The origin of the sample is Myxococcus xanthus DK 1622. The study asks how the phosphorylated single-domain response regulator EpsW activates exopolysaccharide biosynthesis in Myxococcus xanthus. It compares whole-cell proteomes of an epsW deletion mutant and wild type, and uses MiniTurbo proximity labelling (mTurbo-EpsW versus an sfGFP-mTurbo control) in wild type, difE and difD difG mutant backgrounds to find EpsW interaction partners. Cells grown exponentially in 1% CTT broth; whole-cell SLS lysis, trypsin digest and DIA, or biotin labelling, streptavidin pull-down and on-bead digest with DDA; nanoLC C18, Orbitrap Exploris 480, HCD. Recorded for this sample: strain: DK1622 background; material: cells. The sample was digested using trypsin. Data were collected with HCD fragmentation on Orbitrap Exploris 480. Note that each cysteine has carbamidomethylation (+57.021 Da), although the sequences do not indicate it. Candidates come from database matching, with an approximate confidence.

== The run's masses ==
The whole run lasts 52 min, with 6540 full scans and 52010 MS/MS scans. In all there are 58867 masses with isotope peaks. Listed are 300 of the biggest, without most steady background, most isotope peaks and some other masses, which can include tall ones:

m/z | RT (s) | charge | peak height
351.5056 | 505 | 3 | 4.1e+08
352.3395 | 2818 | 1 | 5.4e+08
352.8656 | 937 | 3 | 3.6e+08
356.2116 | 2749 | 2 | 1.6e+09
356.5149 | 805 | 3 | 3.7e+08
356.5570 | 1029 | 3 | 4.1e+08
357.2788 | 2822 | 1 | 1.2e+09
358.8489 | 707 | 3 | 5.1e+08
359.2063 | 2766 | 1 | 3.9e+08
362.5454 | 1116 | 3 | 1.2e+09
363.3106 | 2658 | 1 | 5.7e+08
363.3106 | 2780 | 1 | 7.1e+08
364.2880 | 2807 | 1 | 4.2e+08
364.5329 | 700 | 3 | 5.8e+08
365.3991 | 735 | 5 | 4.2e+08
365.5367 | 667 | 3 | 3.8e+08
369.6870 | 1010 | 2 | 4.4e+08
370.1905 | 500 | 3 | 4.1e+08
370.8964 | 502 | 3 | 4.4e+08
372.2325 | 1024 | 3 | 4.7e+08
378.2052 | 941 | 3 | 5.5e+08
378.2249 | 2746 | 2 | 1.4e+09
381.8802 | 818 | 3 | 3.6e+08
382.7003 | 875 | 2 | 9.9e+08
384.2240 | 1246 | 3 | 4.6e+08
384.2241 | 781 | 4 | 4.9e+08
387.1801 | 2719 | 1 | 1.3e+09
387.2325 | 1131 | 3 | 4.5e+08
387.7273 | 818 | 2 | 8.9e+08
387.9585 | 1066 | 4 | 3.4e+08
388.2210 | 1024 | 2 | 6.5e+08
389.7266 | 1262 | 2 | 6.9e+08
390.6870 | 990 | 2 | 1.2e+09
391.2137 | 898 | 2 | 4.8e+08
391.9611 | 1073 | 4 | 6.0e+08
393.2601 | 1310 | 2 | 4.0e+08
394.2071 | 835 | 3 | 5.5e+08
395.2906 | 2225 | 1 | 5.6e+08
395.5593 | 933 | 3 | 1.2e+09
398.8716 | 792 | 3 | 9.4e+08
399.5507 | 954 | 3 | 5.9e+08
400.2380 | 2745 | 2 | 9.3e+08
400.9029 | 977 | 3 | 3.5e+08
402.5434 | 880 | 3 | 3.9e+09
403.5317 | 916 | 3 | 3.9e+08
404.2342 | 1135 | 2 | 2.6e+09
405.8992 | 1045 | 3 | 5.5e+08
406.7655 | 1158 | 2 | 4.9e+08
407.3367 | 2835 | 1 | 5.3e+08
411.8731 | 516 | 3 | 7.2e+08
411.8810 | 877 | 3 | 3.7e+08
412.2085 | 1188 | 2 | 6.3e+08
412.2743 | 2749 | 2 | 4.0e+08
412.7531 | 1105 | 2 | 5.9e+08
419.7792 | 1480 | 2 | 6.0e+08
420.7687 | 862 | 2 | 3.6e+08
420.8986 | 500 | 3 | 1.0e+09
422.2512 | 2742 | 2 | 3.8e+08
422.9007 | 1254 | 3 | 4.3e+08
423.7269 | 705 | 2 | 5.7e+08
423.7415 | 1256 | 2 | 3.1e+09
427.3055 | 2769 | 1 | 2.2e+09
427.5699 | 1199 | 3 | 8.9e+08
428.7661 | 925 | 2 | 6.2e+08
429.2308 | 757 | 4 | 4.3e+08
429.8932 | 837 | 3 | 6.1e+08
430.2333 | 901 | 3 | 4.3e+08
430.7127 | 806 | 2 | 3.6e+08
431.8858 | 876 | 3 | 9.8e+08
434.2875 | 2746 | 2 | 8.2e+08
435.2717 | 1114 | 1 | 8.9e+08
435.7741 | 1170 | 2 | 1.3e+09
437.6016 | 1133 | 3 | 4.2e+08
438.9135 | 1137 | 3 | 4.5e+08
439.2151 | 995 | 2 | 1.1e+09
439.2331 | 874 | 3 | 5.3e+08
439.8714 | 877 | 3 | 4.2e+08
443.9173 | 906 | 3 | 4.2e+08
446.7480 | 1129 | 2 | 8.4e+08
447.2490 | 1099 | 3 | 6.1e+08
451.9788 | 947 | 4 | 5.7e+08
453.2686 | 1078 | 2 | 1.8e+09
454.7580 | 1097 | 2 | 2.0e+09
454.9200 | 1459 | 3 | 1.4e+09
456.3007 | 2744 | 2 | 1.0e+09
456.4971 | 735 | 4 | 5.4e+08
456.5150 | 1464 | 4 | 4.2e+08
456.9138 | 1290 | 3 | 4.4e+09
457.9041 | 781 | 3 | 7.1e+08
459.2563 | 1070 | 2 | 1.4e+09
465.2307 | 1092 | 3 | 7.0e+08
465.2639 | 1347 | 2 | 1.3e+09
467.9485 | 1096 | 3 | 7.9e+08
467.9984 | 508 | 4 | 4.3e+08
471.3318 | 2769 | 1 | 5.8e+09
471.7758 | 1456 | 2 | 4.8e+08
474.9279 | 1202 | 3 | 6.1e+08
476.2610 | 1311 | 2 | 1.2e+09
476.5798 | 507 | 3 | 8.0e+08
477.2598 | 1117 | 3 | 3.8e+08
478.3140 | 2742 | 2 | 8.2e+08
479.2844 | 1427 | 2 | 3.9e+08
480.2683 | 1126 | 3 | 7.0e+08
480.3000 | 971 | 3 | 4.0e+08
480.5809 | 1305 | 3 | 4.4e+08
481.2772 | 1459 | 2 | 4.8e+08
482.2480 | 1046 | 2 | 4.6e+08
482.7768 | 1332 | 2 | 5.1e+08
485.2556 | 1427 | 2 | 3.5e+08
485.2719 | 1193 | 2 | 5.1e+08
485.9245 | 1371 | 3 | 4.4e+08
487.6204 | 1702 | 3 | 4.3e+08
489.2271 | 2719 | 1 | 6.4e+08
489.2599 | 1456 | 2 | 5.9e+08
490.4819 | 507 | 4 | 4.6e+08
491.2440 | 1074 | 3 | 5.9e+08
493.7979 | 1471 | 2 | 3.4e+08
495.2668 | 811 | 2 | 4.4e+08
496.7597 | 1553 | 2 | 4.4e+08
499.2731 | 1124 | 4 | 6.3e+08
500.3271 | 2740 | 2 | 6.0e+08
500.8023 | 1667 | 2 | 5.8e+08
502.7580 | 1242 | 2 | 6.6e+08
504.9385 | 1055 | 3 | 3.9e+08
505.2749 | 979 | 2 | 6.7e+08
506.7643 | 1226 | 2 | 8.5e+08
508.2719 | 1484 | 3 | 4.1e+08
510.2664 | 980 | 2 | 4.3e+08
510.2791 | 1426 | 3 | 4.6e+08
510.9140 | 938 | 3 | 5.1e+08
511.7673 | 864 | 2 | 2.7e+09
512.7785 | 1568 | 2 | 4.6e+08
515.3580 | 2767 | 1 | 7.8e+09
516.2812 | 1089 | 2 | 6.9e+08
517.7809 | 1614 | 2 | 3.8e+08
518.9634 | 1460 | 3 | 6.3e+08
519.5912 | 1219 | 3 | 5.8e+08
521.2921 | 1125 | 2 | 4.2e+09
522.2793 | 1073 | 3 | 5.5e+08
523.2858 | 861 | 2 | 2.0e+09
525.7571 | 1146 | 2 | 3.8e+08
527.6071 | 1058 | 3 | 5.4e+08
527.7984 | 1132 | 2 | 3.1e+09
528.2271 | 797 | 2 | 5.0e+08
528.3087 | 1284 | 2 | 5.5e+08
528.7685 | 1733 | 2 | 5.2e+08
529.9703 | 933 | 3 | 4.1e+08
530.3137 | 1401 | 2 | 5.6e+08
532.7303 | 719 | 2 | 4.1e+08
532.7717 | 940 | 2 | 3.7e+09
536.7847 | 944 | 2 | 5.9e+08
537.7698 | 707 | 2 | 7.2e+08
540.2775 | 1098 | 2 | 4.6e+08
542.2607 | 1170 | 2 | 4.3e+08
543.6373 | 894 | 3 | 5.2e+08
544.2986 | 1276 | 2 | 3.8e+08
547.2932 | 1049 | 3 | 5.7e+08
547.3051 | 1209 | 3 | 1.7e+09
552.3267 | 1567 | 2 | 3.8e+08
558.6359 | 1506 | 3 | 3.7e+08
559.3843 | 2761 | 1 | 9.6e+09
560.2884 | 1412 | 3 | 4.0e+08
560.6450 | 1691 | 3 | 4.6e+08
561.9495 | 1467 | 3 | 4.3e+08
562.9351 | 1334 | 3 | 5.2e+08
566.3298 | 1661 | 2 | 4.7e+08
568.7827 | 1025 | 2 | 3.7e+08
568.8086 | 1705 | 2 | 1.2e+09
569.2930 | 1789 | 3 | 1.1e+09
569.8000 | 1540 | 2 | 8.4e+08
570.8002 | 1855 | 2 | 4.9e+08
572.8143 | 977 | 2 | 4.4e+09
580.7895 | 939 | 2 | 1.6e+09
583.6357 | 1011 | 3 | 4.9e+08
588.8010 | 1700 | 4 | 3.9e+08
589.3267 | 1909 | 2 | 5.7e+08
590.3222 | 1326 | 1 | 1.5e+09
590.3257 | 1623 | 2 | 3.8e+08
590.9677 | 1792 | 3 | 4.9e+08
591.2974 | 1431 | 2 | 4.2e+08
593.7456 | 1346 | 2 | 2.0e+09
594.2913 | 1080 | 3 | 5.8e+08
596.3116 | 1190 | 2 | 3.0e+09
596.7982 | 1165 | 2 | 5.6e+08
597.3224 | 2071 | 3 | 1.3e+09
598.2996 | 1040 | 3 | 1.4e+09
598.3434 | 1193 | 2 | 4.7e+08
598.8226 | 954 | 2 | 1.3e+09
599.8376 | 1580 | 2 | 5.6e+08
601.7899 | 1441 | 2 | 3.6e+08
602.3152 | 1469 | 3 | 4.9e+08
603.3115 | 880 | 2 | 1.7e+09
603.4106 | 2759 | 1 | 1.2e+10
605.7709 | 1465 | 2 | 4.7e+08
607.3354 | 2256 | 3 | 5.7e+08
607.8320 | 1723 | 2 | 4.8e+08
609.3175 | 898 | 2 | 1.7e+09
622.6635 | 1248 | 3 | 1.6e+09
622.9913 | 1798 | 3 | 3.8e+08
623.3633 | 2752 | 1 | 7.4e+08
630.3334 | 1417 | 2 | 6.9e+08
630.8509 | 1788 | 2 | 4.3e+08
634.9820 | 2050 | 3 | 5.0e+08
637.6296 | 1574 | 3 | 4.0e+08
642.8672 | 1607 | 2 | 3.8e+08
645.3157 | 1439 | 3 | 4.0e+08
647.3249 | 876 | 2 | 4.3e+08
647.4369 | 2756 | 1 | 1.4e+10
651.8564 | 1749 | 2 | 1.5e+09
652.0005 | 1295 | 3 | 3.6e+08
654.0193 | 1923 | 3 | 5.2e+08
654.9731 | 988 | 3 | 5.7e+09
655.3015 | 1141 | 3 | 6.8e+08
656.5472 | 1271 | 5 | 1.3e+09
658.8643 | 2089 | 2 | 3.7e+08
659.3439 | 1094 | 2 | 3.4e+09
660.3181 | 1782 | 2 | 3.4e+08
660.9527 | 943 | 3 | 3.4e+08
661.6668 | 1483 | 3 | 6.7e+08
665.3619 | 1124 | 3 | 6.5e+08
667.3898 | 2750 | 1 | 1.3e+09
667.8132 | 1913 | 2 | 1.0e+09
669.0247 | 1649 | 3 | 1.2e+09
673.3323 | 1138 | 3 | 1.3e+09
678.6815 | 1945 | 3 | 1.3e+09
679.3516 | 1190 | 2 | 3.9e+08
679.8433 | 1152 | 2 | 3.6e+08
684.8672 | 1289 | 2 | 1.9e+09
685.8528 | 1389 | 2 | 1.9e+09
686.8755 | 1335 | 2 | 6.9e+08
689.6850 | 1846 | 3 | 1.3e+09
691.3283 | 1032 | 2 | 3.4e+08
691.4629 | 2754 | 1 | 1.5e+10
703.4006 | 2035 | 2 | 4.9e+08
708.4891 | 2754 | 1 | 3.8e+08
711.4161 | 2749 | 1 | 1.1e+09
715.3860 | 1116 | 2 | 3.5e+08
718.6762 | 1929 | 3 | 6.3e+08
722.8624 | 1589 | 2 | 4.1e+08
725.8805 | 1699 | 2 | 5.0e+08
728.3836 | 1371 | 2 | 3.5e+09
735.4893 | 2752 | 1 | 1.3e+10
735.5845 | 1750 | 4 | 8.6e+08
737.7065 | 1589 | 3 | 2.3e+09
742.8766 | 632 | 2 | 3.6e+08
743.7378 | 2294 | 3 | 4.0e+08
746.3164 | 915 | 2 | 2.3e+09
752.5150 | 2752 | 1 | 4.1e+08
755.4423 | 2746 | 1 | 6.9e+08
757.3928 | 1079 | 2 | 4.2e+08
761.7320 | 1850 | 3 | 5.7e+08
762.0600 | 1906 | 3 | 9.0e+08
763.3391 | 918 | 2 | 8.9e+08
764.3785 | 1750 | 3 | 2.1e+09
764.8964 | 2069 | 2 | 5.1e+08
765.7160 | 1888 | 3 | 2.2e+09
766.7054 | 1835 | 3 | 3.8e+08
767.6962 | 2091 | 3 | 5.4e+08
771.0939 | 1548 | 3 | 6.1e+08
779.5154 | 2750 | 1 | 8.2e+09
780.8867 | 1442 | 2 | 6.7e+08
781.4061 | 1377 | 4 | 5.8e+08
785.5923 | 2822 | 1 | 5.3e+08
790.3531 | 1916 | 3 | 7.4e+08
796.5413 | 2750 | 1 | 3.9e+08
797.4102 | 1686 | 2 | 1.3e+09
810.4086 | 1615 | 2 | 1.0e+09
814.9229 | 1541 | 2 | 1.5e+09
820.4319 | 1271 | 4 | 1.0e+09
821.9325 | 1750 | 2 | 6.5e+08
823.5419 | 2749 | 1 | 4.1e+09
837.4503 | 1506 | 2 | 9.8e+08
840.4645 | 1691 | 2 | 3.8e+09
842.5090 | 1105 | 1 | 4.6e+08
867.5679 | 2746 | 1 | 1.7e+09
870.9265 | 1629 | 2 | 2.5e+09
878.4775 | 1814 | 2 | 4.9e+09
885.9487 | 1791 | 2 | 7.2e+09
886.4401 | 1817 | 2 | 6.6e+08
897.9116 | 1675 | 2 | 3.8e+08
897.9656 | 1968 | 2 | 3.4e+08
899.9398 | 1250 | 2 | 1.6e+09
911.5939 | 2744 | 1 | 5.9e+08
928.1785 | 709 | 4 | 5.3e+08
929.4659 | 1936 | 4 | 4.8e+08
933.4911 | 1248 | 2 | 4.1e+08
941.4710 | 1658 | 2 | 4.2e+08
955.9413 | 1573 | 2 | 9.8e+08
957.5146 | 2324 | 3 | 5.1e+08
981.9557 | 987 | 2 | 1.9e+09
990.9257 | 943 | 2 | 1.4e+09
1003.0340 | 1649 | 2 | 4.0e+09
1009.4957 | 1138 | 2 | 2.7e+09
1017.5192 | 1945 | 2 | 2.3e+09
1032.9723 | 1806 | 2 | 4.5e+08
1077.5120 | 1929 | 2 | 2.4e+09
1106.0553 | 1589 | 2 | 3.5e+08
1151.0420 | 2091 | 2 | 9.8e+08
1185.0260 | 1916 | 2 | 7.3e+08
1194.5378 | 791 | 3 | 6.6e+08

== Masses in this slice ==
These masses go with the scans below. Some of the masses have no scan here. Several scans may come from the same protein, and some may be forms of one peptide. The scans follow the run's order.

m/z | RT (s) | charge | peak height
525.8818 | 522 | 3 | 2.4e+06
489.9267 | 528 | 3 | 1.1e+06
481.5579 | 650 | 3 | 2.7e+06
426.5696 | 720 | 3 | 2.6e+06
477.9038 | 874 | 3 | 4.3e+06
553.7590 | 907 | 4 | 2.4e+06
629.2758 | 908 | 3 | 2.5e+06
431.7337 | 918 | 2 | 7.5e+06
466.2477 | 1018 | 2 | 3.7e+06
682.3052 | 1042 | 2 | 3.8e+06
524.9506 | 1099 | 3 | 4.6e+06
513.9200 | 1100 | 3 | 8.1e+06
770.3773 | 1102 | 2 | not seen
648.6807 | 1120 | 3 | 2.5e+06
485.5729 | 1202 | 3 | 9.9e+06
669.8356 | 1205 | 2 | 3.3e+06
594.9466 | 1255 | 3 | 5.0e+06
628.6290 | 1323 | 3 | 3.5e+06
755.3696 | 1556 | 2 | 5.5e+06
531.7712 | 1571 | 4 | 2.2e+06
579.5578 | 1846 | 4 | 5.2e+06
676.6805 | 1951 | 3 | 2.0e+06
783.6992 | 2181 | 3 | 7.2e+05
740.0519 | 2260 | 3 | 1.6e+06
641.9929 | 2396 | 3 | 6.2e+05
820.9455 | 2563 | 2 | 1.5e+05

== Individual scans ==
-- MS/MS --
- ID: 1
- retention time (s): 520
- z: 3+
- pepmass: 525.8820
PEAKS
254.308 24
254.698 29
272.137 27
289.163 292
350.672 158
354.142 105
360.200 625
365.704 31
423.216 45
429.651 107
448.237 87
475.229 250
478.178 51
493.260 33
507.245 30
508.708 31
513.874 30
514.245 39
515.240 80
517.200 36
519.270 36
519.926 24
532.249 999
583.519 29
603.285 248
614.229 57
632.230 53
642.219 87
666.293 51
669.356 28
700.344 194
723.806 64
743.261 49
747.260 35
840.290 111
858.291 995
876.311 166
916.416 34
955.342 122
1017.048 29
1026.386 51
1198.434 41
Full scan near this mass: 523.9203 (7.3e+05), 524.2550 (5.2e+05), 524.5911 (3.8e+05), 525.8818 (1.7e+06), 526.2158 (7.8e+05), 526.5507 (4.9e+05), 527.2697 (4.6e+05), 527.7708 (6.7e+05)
Explained peaks: y3 289.163, y4 360.200, y5 475.229, y6 532.249, y7 603.285, y8 700.344, y8^2+ 350.672, y10 916.416, y13^2+ 666.293, y14^2+ 723.806, b7 876.311, y3-NH3 272.137, y6-H2O 514.245, b5-H2O 642.219, b6-H2O 743.261, b7-H2O 858.291, b7-H2O^2+ 429.651, b8-H2O 955.342, b8-H2O^2+ 478.178, b9-H2O 1026.386, b11-H2O 1198.434, internal-HTD 354.142
Sequence: EDDYHTDPAGDAGGR
Certainty: 99%

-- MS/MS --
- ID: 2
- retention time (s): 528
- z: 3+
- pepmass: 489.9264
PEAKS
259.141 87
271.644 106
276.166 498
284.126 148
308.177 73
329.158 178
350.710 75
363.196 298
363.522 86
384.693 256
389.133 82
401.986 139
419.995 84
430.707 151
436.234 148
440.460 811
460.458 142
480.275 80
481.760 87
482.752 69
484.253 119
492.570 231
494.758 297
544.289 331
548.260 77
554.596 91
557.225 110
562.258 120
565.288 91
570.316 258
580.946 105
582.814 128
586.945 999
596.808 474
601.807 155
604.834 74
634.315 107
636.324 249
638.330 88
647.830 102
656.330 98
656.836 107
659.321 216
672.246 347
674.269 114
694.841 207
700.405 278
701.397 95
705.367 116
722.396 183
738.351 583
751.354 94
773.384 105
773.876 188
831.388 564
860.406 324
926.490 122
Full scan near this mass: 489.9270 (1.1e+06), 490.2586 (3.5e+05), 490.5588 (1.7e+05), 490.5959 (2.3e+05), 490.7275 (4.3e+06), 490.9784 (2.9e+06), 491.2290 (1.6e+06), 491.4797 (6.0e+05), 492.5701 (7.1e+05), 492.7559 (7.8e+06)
Explained peaks: y2 276.166, y6 700.405, y6^2+ 350.710, y8 926.490, y10^2+ 570.316, y12^2+ 656.330, b3 329.158, b5^2+ 271.644, b7^2+ 384.693, b9^2+ 482.752, b11^2+ 596.808, y2-NH3 259.141, y12-NH3^2+ 647.830, b7-NH3 751.354, b12-H2O^2+ 638.330, precursor-NH3^3+ 484.253, y12^2+ iso1 656.836
Sequence: RGN[Deamidated]GRPEPVVETR
Certainty: 98%

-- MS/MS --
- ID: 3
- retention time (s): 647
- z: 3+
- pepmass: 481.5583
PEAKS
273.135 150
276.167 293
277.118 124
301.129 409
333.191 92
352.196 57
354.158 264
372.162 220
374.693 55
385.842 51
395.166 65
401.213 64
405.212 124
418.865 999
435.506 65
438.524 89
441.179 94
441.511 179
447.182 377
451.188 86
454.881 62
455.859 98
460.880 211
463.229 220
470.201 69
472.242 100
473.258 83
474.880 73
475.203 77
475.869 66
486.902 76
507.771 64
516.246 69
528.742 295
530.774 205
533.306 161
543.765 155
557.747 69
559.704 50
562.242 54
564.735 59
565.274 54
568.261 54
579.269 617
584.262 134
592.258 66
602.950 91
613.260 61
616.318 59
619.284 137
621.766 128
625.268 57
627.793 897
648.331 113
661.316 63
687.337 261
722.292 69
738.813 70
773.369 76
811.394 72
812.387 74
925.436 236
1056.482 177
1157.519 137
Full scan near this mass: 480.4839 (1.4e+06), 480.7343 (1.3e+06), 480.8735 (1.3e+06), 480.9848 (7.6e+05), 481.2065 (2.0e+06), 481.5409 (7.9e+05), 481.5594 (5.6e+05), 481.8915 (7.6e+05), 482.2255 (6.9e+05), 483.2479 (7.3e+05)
Explained peaks: y2 276.167, y3 405.212, y4 533.306, y5 648.331, y6 811.394, y7 925.436, y7^2+ 463.229, y8 1056.482, y8^2+ 528.742, y9 1157.519, y9^2+ 579.269, y10^2+ 627.793, y10^3+ 418.865, b10^2+ 584.262, y10-NH3^2+ 619.284
Sequence: TSPTMNYDKETR
Certainty: 99%

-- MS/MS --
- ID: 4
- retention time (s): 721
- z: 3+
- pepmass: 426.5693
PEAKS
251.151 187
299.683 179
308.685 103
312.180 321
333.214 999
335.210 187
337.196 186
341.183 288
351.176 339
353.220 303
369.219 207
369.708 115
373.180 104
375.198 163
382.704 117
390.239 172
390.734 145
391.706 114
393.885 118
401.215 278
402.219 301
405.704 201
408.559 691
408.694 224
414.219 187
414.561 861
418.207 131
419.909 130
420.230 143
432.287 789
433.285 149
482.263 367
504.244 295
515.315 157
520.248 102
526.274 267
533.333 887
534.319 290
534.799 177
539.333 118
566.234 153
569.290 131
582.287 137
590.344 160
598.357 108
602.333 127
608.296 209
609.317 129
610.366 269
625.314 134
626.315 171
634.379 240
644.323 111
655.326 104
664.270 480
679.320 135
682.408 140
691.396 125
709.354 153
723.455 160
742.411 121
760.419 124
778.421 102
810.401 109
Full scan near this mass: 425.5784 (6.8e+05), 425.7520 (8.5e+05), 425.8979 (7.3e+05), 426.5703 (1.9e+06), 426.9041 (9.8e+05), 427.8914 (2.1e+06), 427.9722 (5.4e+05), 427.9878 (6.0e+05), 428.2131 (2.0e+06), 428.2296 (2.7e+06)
Explained peaks: y3 333.214, y4 432.287, y5 533.333, y6 634.379, y7 691.396, y8 778.421, b6 644.323, y5-H2O 515.315, y6-H2O^2+ 308.685, y7-H2O^2+ 337.196, y8-H2O 760.419, b3-H2O 353.220, b4-H2O 482.263, b5-H2O 569.290, b6-H2O 626.315
Sequence: EKLESGTTVSVK
Certainty: 99%

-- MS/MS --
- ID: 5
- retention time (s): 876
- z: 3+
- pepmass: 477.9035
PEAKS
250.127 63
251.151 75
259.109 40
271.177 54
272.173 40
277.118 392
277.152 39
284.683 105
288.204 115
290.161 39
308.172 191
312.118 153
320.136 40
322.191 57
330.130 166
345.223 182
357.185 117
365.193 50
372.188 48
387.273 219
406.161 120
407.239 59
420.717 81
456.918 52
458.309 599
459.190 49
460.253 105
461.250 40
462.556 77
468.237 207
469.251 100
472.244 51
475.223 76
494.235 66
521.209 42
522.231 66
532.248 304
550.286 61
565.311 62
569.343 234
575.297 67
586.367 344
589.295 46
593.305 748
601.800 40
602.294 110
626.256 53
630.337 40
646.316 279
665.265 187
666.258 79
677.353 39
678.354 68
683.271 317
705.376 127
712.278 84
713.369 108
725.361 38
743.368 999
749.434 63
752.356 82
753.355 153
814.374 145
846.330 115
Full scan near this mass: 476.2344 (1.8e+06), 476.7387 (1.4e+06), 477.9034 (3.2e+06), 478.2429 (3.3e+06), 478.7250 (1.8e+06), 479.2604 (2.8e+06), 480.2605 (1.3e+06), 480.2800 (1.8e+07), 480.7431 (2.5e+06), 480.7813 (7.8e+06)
Explained peaks: y2 288.204, y3 387.273, y4 458.309, y5 586.367, y6 749.434, b6 626.256, b7 683.271, b8 846.330, y2-NH3 271.177, y5-NH3 569.343, b3-H2O 320.136, b5-H2O 521.209, b7-H2O 665.265, b7-NH3 666.258
Sequence: EAHSNSGYQAVLR
Certainty: 99%

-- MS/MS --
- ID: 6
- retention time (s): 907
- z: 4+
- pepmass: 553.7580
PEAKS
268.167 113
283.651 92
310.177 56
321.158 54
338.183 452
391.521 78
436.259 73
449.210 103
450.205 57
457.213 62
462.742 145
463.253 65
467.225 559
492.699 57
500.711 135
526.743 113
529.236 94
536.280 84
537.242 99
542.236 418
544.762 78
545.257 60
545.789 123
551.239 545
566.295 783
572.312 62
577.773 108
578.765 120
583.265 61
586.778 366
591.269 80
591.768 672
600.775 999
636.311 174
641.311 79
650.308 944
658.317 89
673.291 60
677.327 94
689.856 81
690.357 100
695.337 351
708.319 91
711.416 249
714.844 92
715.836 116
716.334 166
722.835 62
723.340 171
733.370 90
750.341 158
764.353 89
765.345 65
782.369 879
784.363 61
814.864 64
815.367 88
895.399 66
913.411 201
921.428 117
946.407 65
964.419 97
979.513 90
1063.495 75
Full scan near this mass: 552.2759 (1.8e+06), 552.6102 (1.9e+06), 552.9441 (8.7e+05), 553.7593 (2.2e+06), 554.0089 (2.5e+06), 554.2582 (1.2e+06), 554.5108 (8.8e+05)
Explained peaks: y2 338.183, y3 467.225, y4 566.295, y4^2+ 283.651, y5 695.337, y6 782.369, y7 913.411, y7^2+ 457.213, b9^2+ 500.711, b10^2+ 551.239, b11^2+ 600.775, b12^2+ 650.308, b13^2+ 715.836, y2-NH3 321.158, y5-H2O 677.327, y6-H2O 764.353, y6-NH3 765.345, y7-H2O 895.399, b10-H2O^2+ 542.236, b11-H2O^2+ 591.768, b14-H2O^2+ 750.341, b15-H2O^2+ 814.864, b13^2+ iso1 716.334, b15-H2O^2+ iso1 815.367
Sequence: VHGTSEHHDTVVMSEVEYR
Certainty: 99%

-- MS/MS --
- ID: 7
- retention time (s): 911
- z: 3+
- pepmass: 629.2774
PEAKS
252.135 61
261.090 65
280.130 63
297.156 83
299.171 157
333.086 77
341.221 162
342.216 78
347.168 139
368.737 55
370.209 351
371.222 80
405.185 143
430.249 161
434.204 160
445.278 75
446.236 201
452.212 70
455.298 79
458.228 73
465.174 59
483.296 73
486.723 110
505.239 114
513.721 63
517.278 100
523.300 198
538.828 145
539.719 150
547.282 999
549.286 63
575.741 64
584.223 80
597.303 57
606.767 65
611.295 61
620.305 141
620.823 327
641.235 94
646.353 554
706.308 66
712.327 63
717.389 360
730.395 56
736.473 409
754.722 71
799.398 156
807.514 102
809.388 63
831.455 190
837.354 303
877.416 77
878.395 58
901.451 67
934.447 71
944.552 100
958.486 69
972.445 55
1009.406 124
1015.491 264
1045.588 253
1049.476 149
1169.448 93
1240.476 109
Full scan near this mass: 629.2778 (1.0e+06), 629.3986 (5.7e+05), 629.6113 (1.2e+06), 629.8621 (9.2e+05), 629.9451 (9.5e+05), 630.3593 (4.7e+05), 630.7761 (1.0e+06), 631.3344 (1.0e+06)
Explained peaks: y3 347.168, y4 446.236, y5 547.282, y6 646.353, y7 717.389, y8 877.416, y9 934.447, y10 1049.476, b2 261.090, b5 584.223, b6 641.235, b8 837.354, b10 1009.406, b11 1169.448, b12 1240.476, internal-N[Deamidated]GC 333.086
Sequence: MEGHEGPVN[Deamidated]GCAVTVDGR
Certainty: 99%

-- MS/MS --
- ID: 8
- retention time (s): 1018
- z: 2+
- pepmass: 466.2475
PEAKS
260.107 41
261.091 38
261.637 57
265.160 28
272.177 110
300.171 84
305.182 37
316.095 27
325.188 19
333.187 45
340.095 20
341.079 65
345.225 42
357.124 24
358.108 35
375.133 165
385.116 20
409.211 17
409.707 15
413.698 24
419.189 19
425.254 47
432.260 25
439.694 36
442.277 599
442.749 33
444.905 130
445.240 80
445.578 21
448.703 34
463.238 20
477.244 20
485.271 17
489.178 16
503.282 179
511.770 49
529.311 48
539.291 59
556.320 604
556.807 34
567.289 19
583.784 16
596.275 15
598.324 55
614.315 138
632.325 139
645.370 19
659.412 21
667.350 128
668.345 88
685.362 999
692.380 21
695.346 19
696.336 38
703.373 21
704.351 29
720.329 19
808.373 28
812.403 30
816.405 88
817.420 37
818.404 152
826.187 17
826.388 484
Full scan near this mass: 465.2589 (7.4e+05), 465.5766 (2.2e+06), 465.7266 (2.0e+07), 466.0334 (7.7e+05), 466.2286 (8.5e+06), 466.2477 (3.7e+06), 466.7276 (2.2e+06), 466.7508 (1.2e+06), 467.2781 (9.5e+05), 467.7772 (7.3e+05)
Explained peaks: y3 305.182, y5 503.282, y6 632.325, y7 818.404, y7^2+ 409.707, b2 300.171, y5-H2O 485.271, y6-H2O 614.315, a2 272.177
Sequence: IWEPTTGK
Certainty: 98%
Likely co-fragmented peptide: NMENPLGR (2+, m/z 465.73): y3 345.225, b3 375.133, y4 442.277, b4 489.178, y5 556.320, y6 685.362, y7 816.405

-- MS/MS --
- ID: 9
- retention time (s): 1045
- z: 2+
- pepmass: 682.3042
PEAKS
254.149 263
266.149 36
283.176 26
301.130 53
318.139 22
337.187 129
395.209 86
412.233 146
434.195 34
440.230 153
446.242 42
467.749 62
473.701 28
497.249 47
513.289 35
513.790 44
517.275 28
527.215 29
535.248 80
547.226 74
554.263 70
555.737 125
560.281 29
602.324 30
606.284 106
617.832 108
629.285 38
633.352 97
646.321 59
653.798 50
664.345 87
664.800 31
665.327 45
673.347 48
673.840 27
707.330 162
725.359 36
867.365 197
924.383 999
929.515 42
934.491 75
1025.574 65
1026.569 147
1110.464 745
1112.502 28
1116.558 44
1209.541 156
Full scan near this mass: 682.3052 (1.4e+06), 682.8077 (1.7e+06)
Explained peaks: y4 434.195, y5 535.248, y6 606.284, y7 707.330, y8 867.365, y9 924.383, y10 1110.464, y10^2+ 555.737, y11 1209.541, y12^2+ 653.798, b3 254.149, b4 440.230, b5 497.249, y10-NH3^2+ 547.226, a4 412.233
Sequence: GPVWGCTATSDGR
Certainty: 99%

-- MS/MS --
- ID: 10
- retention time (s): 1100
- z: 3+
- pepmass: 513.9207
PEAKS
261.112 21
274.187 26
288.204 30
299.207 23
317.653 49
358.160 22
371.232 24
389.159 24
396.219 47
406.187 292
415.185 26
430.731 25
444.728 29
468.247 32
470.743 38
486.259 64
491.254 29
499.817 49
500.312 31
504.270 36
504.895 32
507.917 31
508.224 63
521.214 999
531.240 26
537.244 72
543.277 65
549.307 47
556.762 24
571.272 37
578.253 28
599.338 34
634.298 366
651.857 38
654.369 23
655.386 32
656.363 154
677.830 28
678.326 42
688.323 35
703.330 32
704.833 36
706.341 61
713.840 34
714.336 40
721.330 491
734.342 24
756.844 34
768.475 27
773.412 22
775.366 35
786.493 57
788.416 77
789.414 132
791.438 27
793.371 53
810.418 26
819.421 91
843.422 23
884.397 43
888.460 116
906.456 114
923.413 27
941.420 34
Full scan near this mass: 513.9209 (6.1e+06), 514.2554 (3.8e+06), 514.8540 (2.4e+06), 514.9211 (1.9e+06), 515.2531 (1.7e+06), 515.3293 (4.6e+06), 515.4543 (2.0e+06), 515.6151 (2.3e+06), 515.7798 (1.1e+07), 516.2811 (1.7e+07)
Explained peaks: y3 406.187, y4 521.214, y4^2+ 261.112, y5 634.298, y5^2+ 317.653, y6 721.330, y7 884.397, y8 941.420, y12^2+ 713.840, b3 371.232, b4 486.259, b5 599.338, b6 656.363, b7 819.421, b8 906.456, y3-NH3 389.159, y6-H2O 703.330, y8-H2O 923.413, y12-H2O^2+ 704.833, b4-H2O 468.247, b8-H2O 888.460, b8-H2O^2+ 444.728, precursor-H2O^3+ 507.917, internal-EDI 358.160, internal-EDIG 415.185, y12^2+ iso1 714.336
Sequence: IKEDIGYSIDCAR
Certainty: 99%

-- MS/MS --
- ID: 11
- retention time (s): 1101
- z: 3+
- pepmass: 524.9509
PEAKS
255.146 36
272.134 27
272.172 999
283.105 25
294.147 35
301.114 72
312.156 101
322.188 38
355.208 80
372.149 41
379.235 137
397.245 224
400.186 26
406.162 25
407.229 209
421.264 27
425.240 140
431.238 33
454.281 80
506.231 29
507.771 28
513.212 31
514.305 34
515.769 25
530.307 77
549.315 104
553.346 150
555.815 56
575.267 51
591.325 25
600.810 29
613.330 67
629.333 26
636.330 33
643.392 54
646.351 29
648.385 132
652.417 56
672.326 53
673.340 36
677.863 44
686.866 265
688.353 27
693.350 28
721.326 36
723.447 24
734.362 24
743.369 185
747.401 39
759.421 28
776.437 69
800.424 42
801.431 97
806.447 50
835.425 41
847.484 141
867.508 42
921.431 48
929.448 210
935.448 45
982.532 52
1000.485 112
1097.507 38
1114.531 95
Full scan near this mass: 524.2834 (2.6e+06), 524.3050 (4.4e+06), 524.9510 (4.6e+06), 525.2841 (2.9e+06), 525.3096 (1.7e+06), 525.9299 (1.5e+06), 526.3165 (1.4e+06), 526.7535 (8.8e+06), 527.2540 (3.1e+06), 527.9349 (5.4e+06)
Explained peaks: y3 355.208, y4 454.281, y5 553.346, y6 652.417, y7 723.447, y9 867.508, y10 982.532, y11^2+ 555.815, y12^2+ 613.330, y13^2+ 686.866, b5 591.325, b9 921.431, y13-H2O^2+ 677.863, b12-H2O^2+ 600.810
Sequence: SLFDKDGSAVVVHAK
Certainty: 99%

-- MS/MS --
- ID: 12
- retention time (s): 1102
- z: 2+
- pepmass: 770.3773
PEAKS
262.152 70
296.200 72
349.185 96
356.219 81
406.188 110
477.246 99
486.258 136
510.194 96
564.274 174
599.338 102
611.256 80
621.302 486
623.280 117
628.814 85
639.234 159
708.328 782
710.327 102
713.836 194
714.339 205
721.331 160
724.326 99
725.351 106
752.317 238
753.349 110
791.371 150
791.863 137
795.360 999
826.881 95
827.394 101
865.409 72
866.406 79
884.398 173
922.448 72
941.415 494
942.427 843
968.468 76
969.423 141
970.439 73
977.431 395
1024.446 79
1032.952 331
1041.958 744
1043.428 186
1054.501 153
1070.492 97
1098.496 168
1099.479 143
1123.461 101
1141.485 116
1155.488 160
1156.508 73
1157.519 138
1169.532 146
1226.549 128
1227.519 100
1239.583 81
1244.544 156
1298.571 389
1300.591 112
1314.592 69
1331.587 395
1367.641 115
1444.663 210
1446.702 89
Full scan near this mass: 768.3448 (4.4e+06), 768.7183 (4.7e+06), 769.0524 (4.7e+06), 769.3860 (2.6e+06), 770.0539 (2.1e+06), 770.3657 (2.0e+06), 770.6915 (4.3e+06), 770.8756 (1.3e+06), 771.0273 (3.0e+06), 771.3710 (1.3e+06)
The same neutral mass as scan 10, at another charge and at about the same time. Shared peaks include that scan's b4, b5, y3, y6, y7, y8 and y12^2+.
Explained peaks: y3 406.188, y6 721.331, y7 884.398, y8 941.415, y9 1054.501, y10 1169.532, y11 1298.571, y12^2+ 713.836, b4 486.258, b5 599.338, y12^2+ iso1 714.339
Sequence: IKEDIGYSIDCAR
Certainty: 99%
Likely co-fragmented peptide: LLEGEDAHLSSSQFSSGSQSSR (3+, m/z 770.36): y2 262.152, y3 349.185, b3 356.219, y4 477.246, y5 564.274, y7 708.328, y8 795.360, b8 865.409, y9 942.427, y10 1070.492, y11 1157.519, b12 1239.583, y13 1331.587, b13 1367.641, y14 1444.663

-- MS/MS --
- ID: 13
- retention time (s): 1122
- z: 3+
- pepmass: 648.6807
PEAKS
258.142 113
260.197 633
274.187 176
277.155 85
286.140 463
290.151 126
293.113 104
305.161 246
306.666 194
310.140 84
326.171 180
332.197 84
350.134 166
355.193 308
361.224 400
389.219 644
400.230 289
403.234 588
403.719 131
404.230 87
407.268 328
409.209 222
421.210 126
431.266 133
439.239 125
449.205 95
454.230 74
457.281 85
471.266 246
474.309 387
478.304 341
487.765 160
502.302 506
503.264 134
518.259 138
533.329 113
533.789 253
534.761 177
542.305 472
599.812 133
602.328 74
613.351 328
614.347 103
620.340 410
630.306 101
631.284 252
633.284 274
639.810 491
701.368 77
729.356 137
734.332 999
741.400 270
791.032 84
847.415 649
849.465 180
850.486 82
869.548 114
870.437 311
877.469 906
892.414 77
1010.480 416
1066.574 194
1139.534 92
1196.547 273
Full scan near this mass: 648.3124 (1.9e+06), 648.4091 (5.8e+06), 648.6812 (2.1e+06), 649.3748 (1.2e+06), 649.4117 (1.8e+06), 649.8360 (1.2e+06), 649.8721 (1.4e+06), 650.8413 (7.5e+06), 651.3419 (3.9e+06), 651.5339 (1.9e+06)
Explained peaks: y3 400.230, y4 471.266, y5 542.305, y7 741.400, y8 870.437, y10 1066.574, y10^2+ 533.789, b5^2+ 258.142, b6^2+ 306.666, b7^2+ 355.193, b8^2+ 403.719, b9 877.469, b9^2+ 439.239, b10^2+ 487.765, b14^2+ 701.368, internal-PVE 326.171, internal-PPPP 389.219, internal-PVEQ 454.230
Sequence: GGFRPPPPAPVEQAAAPQR via the M+1 peak
Certainty: 99%

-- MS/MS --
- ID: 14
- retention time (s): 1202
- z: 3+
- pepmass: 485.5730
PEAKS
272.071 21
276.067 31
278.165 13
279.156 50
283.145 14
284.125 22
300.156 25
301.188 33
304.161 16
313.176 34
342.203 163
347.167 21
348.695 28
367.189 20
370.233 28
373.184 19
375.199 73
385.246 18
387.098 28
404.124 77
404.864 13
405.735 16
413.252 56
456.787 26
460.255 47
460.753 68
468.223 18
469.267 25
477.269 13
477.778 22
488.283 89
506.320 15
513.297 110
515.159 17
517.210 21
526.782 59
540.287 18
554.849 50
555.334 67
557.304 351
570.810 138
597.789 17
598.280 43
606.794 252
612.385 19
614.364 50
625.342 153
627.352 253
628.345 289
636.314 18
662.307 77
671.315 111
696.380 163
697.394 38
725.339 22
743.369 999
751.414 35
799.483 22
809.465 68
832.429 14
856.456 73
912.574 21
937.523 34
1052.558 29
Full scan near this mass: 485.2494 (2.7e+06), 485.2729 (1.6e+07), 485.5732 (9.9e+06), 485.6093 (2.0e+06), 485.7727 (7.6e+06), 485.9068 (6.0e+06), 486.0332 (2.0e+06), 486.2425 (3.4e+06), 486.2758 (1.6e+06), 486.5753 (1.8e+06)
Explained peaks: y2 304.161, y3 375.199, y4 488.283, y5 625.342, y5^2+ 313.176, y6 696.380, y6^2+ 348.695, y7 809.465, y8 937.523, y8^2+ 469.267, y9 1052.558, y9^2+ 526.782, y10^2+ 606.794, y10^3+ 404.864, y11^2+ 671.315, y8-H2O^2+ 460.255, y8-NH3^2+ 460.753, y10-H2O^2+ 597.789, y10-NH3^2+ 598.280, y11-H2O^2+ 662.307, internal-CDQ 404.124, internal-CDQL 517.210
Sequence: LECDQLAHLAER
Certainty: 99%

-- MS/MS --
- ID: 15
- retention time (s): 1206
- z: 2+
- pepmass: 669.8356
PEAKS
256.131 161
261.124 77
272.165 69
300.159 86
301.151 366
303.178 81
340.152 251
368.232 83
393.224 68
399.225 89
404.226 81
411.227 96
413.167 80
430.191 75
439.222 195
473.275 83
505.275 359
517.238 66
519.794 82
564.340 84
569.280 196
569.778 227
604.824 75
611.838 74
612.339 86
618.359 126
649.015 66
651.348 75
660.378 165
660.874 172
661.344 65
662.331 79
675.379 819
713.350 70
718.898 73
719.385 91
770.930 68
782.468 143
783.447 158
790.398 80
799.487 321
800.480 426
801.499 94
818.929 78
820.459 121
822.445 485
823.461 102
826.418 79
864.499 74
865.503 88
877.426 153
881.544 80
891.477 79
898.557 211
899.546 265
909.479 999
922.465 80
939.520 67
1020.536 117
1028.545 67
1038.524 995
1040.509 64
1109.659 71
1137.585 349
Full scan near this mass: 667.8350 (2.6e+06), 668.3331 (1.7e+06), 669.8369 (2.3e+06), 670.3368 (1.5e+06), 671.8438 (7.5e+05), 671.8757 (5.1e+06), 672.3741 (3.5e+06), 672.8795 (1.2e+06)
Explained peaks: y2 303.178, y3 404.226, y4 505.275, y5 618.359, y6 675.379, y7 822.445, y8 909.479, y9 1038.524, y10 1137.585, b3 301.151, b4 430.191, y8-H2O 891.477, b4-NH3 413.167
Sequence: SNVESFGITTQR
Certainty: 99%

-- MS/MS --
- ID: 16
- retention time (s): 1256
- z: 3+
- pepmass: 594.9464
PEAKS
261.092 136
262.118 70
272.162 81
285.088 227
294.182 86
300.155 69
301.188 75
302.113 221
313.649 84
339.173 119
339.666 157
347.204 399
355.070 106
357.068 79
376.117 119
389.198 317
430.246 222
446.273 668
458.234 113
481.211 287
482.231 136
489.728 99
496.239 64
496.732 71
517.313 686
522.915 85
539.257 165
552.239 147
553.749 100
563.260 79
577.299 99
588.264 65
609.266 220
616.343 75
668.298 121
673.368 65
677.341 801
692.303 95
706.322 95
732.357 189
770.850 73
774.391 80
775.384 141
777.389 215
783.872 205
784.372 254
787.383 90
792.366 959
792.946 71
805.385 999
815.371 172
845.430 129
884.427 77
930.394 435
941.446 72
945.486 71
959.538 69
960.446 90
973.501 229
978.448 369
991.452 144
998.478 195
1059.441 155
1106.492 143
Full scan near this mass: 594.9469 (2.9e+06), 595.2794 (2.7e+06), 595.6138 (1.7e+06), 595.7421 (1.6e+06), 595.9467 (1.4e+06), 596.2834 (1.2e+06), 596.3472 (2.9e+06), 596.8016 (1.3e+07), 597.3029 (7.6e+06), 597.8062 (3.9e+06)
Explained peaks: y3 347.204, y4 446.273, y5 517.313, y6 677.341, y6^2+ 339.173, y7 792.366, y8 978.448, y8^2+ 489.728, y9^2+ 539.257, y14^2+ 770.850, b3 300.155, b5 552.239, b6 609.266, b7 706.322, b8 805.385, b9 991.452, b9^2+ 496.239, b10 1106.492, b10^2+ 553.749, y8-H2O 960.446, y8-NH3^2+ 481.211, b8-H2O 787.383, a3 272.162, a8 777.389, internal-WD 302.113
Sequence: LEGHDGPVWDCAVTAR
Certainty: 99%

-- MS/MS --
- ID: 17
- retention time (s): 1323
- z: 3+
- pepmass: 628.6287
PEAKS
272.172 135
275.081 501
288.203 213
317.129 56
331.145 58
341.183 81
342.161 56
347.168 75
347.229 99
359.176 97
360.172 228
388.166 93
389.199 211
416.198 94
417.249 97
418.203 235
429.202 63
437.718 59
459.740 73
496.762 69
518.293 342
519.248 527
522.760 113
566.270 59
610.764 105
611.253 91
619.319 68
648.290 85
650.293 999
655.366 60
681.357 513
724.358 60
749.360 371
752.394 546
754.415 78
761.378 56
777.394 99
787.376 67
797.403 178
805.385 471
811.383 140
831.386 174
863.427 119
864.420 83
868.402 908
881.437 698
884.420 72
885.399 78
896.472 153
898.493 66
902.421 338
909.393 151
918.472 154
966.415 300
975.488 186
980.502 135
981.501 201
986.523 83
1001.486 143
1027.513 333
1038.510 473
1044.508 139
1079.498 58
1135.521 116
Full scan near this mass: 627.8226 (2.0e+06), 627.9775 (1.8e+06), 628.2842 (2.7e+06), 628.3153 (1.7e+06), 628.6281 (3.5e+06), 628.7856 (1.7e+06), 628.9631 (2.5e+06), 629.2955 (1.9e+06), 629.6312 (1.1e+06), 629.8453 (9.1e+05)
Explained peaks: y3 347.168, y4 418.203, y5 519.248, y6 650.293, y7 749.360, y8 909.393, y9 966.415, y10 1079.498, b8 805.385, b9 918.472, b9^2+ 459.740, b10 975.488, b11 1135.521, b8-H2O 787.376, a8 777.394, internal-GCV 317.129, internal-LGC 331.145
Sequence: LEGHDGPVLGCVMTADGR
Certainty: 90%
Likely co-fragmented peptide: SKTINGNDAVEAYTELR (3+, m/z 627.65): y2 288.203, y3 417.249, y4 518.293, y5 681.357, y6 752.394, y7 881.437, y8 980.502

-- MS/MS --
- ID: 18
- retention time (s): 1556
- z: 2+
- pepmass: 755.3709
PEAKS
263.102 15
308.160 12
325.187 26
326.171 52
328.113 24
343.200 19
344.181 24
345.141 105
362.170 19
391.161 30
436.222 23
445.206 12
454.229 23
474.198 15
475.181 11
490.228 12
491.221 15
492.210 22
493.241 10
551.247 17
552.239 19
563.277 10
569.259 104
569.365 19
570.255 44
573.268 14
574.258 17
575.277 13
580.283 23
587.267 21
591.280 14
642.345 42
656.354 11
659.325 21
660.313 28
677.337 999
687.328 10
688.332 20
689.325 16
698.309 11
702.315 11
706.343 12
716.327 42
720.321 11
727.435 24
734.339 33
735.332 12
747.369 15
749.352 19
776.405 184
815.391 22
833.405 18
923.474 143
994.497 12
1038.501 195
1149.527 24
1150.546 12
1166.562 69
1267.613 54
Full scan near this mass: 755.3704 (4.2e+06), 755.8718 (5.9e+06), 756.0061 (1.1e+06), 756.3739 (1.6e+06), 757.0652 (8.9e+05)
Explained peaks: y5 580.283, y6 677.337, y7 776.405, y8 923.474, y9 1038.501, y10 1166.562, y11 1267.613, b3 344.181, b5 587.267, b6 734.339, b7 833.405, y6-H2O 659.325, y6-NH3 660.313, y10-NH3 1149.527, b3-H2O 326.171, b4-H2O 454.229, b5-H2O 569.259, b6-H2O 716.327, b7-H2O 815.391, a6 706.343, internal-DF 263.102, internal-LTQ-H2O 325.187, internal-LTQ 343.200, internal-TQD 345.141, internal-DFV 362.170, internal-QDF 391.161, internal-QDFV 490.228, internal-TQDF 492.210
Sequence: ELTQDFVPSGNFR
Certainty: 99%

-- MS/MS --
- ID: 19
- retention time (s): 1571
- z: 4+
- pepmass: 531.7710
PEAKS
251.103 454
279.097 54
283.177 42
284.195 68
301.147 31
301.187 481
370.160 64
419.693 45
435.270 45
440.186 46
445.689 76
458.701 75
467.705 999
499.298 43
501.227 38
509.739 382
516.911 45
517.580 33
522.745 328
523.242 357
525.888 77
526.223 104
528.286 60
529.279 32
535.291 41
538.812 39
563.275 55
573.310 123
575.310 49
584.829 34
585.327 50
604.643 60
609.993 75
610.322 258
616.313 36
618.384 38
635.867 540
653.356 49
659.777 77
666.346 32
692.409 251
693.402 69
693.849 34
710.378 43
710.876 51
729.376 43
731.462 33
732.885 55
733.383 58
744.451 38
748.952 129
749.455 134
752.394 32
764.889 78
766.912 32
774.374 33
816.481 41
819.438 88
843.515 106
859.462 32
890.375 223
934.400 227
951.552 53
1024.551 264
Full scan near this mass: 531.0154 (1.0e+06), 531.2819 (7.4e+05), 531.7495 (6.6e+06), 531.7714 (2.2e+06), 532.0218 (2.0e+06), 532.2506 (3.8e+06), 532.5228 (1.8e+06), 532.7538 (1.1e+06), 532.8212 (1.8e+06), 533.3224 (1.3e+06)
Explained peaks: y3 301.187, y8 752.394, y10^2+ 528.286, y11^2+ 584.829, y12^2+ 653.356, y13^2+ 710.378, y15^3+ 535.291, y16^2+ 859.462, y16^3+ 573.310, b2 279.097, y3-H2O 283.177, a2 251.103, y13^2+ iso1 710.876
Sequence: DYQNALNHIFRPPDAAPGK
Certainty: 99%

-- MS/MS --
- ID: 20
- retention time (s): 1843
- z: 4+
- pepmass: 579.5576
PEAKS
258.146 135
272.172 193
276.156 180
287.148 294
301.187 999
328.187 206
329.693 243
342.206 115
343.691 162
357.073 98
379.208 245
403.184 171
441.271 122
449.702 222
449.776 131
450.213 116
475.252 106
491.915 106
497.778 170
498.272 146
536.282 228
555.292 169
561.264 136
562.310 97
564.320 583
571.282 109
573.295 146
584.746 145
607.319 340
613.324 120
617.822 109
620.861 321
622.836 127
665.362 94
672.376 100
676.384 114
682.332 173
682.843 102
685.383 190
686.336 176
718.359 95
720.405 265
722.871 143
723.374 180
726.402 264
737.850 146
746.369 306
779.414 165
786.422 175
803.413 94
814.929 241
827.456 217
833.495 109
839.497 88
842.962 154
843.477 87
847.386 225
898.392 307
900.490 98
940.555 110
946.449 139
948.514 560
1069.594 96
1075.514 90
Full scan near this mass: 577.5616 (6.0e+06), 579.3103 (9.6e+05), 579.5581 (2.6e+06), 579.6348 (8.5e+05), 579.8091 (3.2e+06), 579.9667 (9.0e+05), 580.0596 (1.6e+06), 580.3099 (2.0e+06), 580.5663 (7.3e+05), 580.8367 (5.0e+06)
Explained peaks: y3 301.187, y11^2+ 564.320, y12^2+ 620.861, y13^2+ 685.383, b8 847.386, b9 946.449, y13-H2O^2+ 676.384, y14-NH3^2+ 726.402, internal-VEI 342.206
Sequence: AGALEEFEVEIGATPHHIIPGK
Certainty: 90%

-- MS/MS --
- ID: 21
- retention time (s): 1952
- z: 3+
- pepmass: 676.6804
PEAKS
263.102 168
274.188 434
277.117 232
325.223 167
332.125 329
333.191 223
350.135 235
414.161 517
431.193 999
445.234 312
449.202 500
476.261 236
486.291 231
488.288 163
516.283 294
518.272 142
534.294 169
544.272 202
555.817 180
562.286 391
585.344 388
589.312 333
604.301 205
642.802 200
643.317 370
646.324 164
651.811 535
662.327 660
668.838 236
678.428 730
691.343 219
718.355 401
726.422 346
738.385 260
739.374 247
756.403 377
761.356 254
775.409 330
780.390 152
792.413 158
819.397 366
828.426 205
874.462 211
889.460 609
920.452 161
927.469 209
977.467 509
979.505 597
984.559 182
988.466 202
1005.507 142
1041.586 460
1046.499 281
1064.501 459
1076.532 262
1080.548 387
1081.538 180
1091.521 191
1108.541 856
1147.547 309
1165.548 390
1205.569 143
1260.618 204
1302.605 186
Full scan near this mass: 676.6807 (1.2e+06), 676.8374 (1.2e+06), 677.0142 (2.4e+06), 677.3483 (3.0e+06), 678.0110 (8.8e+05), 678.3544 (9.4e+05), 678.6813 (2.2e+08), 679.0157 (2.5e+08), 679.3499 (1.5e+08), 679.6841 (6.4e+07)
Explained peaks: y7 792.413, y8 889.460, y8^2+ 445.234, y10 1091.521, y12 1205.569, y13 1302.605, y13^2+ 651.811, b5 516.283, b7 726.422, y13-H2O^2+ 642.802, y18-H2O^2+ 927.469, a5 488.288
Sequence: VGPVYPLPGGSDPTMGWVAK
Certainty: 90%

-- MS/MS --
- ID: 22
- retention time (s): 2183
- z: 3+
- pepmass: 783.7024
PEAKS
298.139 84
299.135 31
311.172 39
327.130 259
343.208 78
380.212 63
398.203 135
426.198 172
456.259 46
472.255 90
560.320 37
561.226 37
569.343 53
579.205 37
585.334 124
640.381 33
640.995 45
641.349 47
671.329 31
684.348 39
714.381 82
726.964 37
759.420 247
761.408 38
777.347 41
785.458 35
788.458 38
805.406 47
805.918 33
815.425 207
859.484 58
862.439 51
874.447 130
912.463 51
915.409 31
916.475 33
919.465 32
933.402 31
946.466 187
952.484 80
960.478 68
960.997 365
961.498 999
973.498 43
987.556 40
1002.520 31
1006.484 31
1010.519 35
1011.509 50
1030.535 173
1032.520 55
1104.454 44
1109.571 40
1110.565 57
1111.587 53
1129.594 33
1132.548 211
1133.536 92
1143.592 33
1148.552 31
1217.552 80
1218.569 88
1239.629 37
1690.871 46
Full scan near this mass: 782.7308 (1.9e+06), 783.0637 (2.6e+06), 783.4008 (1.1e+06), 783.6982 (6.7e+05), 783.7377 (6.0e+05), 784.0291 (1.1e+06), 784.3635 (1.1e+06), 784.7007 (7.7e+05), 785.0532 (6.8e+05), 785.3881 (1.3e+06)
Explained peaks: y3 343.208, y4 472.255, y5 585.334, y6 714.381, y7 815.425, y8 946.466, y9 1132.548, b9 933.402, b11 1104.454, b12 1217.552, y11-H2O^2+ 671.329, b3-H2O 298.139
Sequence: DTVCAGDTLGNIWMTEIEPAR
Certainty: 90%

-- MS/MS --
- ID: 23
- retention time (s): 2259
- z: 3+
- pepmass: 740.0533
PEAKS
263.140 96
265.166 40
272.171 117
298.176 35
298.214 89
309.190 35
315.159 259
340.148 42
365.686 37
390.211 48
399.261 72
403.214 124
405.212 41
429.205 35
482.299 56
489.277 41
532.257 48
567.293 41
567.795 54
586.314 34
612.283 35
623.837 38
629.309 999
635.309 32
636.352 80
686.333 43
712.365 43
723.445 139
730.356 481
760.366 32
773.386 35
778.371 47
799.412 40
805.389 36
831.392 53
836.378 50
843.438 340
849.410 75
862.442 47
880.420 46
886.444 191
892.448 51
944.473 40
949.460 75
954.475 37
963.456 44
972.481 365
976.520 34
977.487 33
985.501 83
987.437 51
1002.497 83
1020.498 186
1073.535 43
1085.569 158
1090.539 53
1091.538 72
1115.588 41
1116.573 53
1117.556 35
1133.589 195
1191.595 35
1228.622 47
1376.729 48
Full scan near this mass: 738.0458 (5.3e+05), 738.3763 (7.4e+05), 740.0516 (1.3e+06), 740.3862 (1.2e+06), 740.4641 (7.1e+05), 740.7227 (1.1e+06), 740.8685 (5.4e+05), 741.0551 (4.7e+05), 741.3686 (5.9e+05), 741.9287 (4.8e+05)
Explained peaks: y2 272.171, y3 403.214, y4 532.257, y5 629.309, y5^2+ 315.159, y6 730.356, y6^2+ 365.686, y7 843.438, y8 972.481, y9 1085.569, b3 298.214, b4 399.261, b8 892.448, b9 1020.498, b10 1133.589, y5-NH3 612.283, y8-H2O 954.475, y12-H2O^2+ 712.365, b5-H2O 482.299, b9-H2O 1002.497, b10-H2O 1115.588
Sequence: AILTTNYDQLLELTPEMPR
Certainty: 99%
Likely co-fragmented peptide: QYLISSMGLDQVSYFVSQR (3+, m/z 741.04): y3 390.211, b3 405.212, y4 489.277, y5 636.352, y6 799.412, b8 880.420, y7 886.444

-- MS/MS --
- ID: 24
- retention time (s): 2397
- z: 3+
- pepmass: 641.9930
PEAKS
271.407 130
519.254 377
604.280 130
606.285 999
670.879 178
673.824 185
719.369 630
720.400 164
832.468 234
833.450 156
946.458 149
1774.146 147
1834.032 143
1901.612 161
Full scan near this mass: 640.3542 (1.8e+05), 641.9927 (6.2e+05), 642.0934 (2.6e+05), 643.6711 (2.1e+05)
Explained peaks: y5 519.254, y6 606.285, y7 719.369, y8 832.468
Sequence: QDALTTLDSFLLSGESAR
Certainty: 60%
Runners-up: something else, 40%

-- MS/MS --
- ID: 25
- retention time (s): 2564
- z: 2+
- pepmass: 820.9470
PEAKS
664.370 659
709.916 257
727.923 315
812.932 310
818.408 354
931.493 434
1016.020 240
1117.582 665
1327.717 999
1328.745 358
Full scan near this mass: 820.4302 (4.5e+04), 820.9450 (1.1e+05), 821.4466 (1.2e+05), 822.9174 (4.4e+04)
Explained peaks: y7 818.408, y8 931.493, y12^2+ 664.370
Sequence: EALPLSVLADVAEWK
Certainty: 90%

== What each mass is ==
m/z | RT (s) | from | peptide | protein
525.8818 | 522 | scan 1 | EDDYHTDPAGDAGGR | sodC
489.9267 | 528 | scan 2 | RGN[Deamidated]GRPEPVVETR | non-specific serine/threonine protein kinase (Q1D9Y8)
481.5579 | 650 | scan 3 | TSPTMNYDKETR | Uncharacterized protein (Q1DAJ7)
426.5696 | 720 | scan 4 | EKLESGTTVSVK | WD domain, G-beta repeat protein (Q1D4W8)
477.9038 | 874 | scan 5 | EAHSNSGYQAVLR | WD domain, G-beta repeat protein (Q1D4W8)
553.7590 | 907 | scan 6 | VHGTSEHHDTVVMSEVEYR | WD domain, G-beta repeat protein (Q1D4W8)
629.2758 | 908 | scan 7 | MEGHEGPVN[Deamidated]GCAVTVDGR | WD domain, G-beta repeat protein (Q1D4W8)
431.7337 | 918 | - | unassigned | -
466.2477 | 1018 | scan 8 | IWEPTTGK | WD domain, G-beta repeat protein (Q1D4W8)
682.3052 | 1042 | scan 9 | GPVWGCTATSDGR | WD domain, G-beta repeat protein (Q1D4W8)
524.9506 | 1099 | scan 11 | SLFDKDGSAVVVHAK | sodC
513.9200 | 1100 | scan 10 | IKEDIGYSIDCAR | Uncharacterized protein (Q1DAJ7)
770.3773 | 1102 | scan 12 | IKEDIGYSIDCAR | Uncharacterized protein (Q1DAJ7)
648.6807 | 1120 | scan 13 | GGFRPPPPAPVEQAAAPQR via the M+1 peak | non-specific serine/threonine protein kinase (Q1D9Y8)
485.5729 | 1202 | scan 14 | LECDQLAHLAER | Uncharacterized protein (Q1DAJ7)
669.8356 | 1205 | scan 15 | SNVESFGITTQR | WD domain, G-beta repeat protein (Q1D4W8)
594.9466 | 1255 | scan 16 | LEGHDGPVWDCAVTAR | WD domain, G-beta repeat protein (Q1D4W8)
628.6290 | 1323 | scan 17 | LEGHDGPVLGCVMTADGR | WD domain, G-beta repeat protein (Q1D4W8)
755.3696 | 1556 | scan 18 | ELTQDFVPSGNFR | non-specific serine/threonine protein kinase (Q1D9Y8)
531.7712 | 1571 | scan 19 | DYQNALNHIFRPPDAAPGK | WD domain, G-beta repeat protein (Q1D4W8)
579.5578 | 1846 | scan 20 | AGALEEFEVEIGATPHHIIPGK | Uncharacterized protein (Q1DAJ7)
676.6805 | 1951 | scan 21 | VGPVYPLPGGSDPTMGWVAK | Uncharacterized protein (Q1DAJ7)
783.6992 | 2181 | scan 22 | DTVCAGDTLGNIWMTEIEPAR | WD domain, G-beta repeat protein (Q1D4W8)
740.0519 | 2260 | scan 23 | AILTTNYDQLLELTPEMPR | WD domain, G-beta repeat protein (Q1D4W8)
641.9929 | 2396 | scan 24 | QDALTTLDSFLLSGESAR (uncertain) | WD domain, G-beta repeat protein (Q1D4W8), if the peptide is right
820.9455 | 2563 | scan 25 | EALPLSVLADVAEWK | WD domain, G-beta repeat protein (Q1D4W8)

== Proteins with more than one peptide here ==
- Scans 1 and 11: 2 peptides of Superoxide dismutase [Cu-Zn] (sodC, Q1D024). These scans cover residues 154-183 of its 192 residues.
- Scans 2, 13 and 18: 3 peptides of non-specific serine/threonine protein kinase (MXAN_2315, Q1D9Y8). These scans cover residues 237-249, 274-292 and 529-541 of its 607 residues.
- Scans 3, 10, 12, 14, 20 and 21: 5 peptides of Uncharacterized protein (MXAN_2098, Q1DAJ7). These scans cover residues 65-106, 125-137 and 202-225 of its 302 residues.
- Scans 4, 5, 6, 7, 8, 9, 15, 16, 17, 19, 22, 23 and 25: 13 peptides of WD domain, G-beta repeat protein (MXAN_4130, Q1D4W8). These scans cover residues 318-332, 699-716, 827-839, 945-960, 986-1003, 1015-1022, 1082-1102, 1111-1122, 1209-1227, 1239-1257, 1283-1314 and 1341-1352 of its 1399 residues. Scan 24 may belong here too.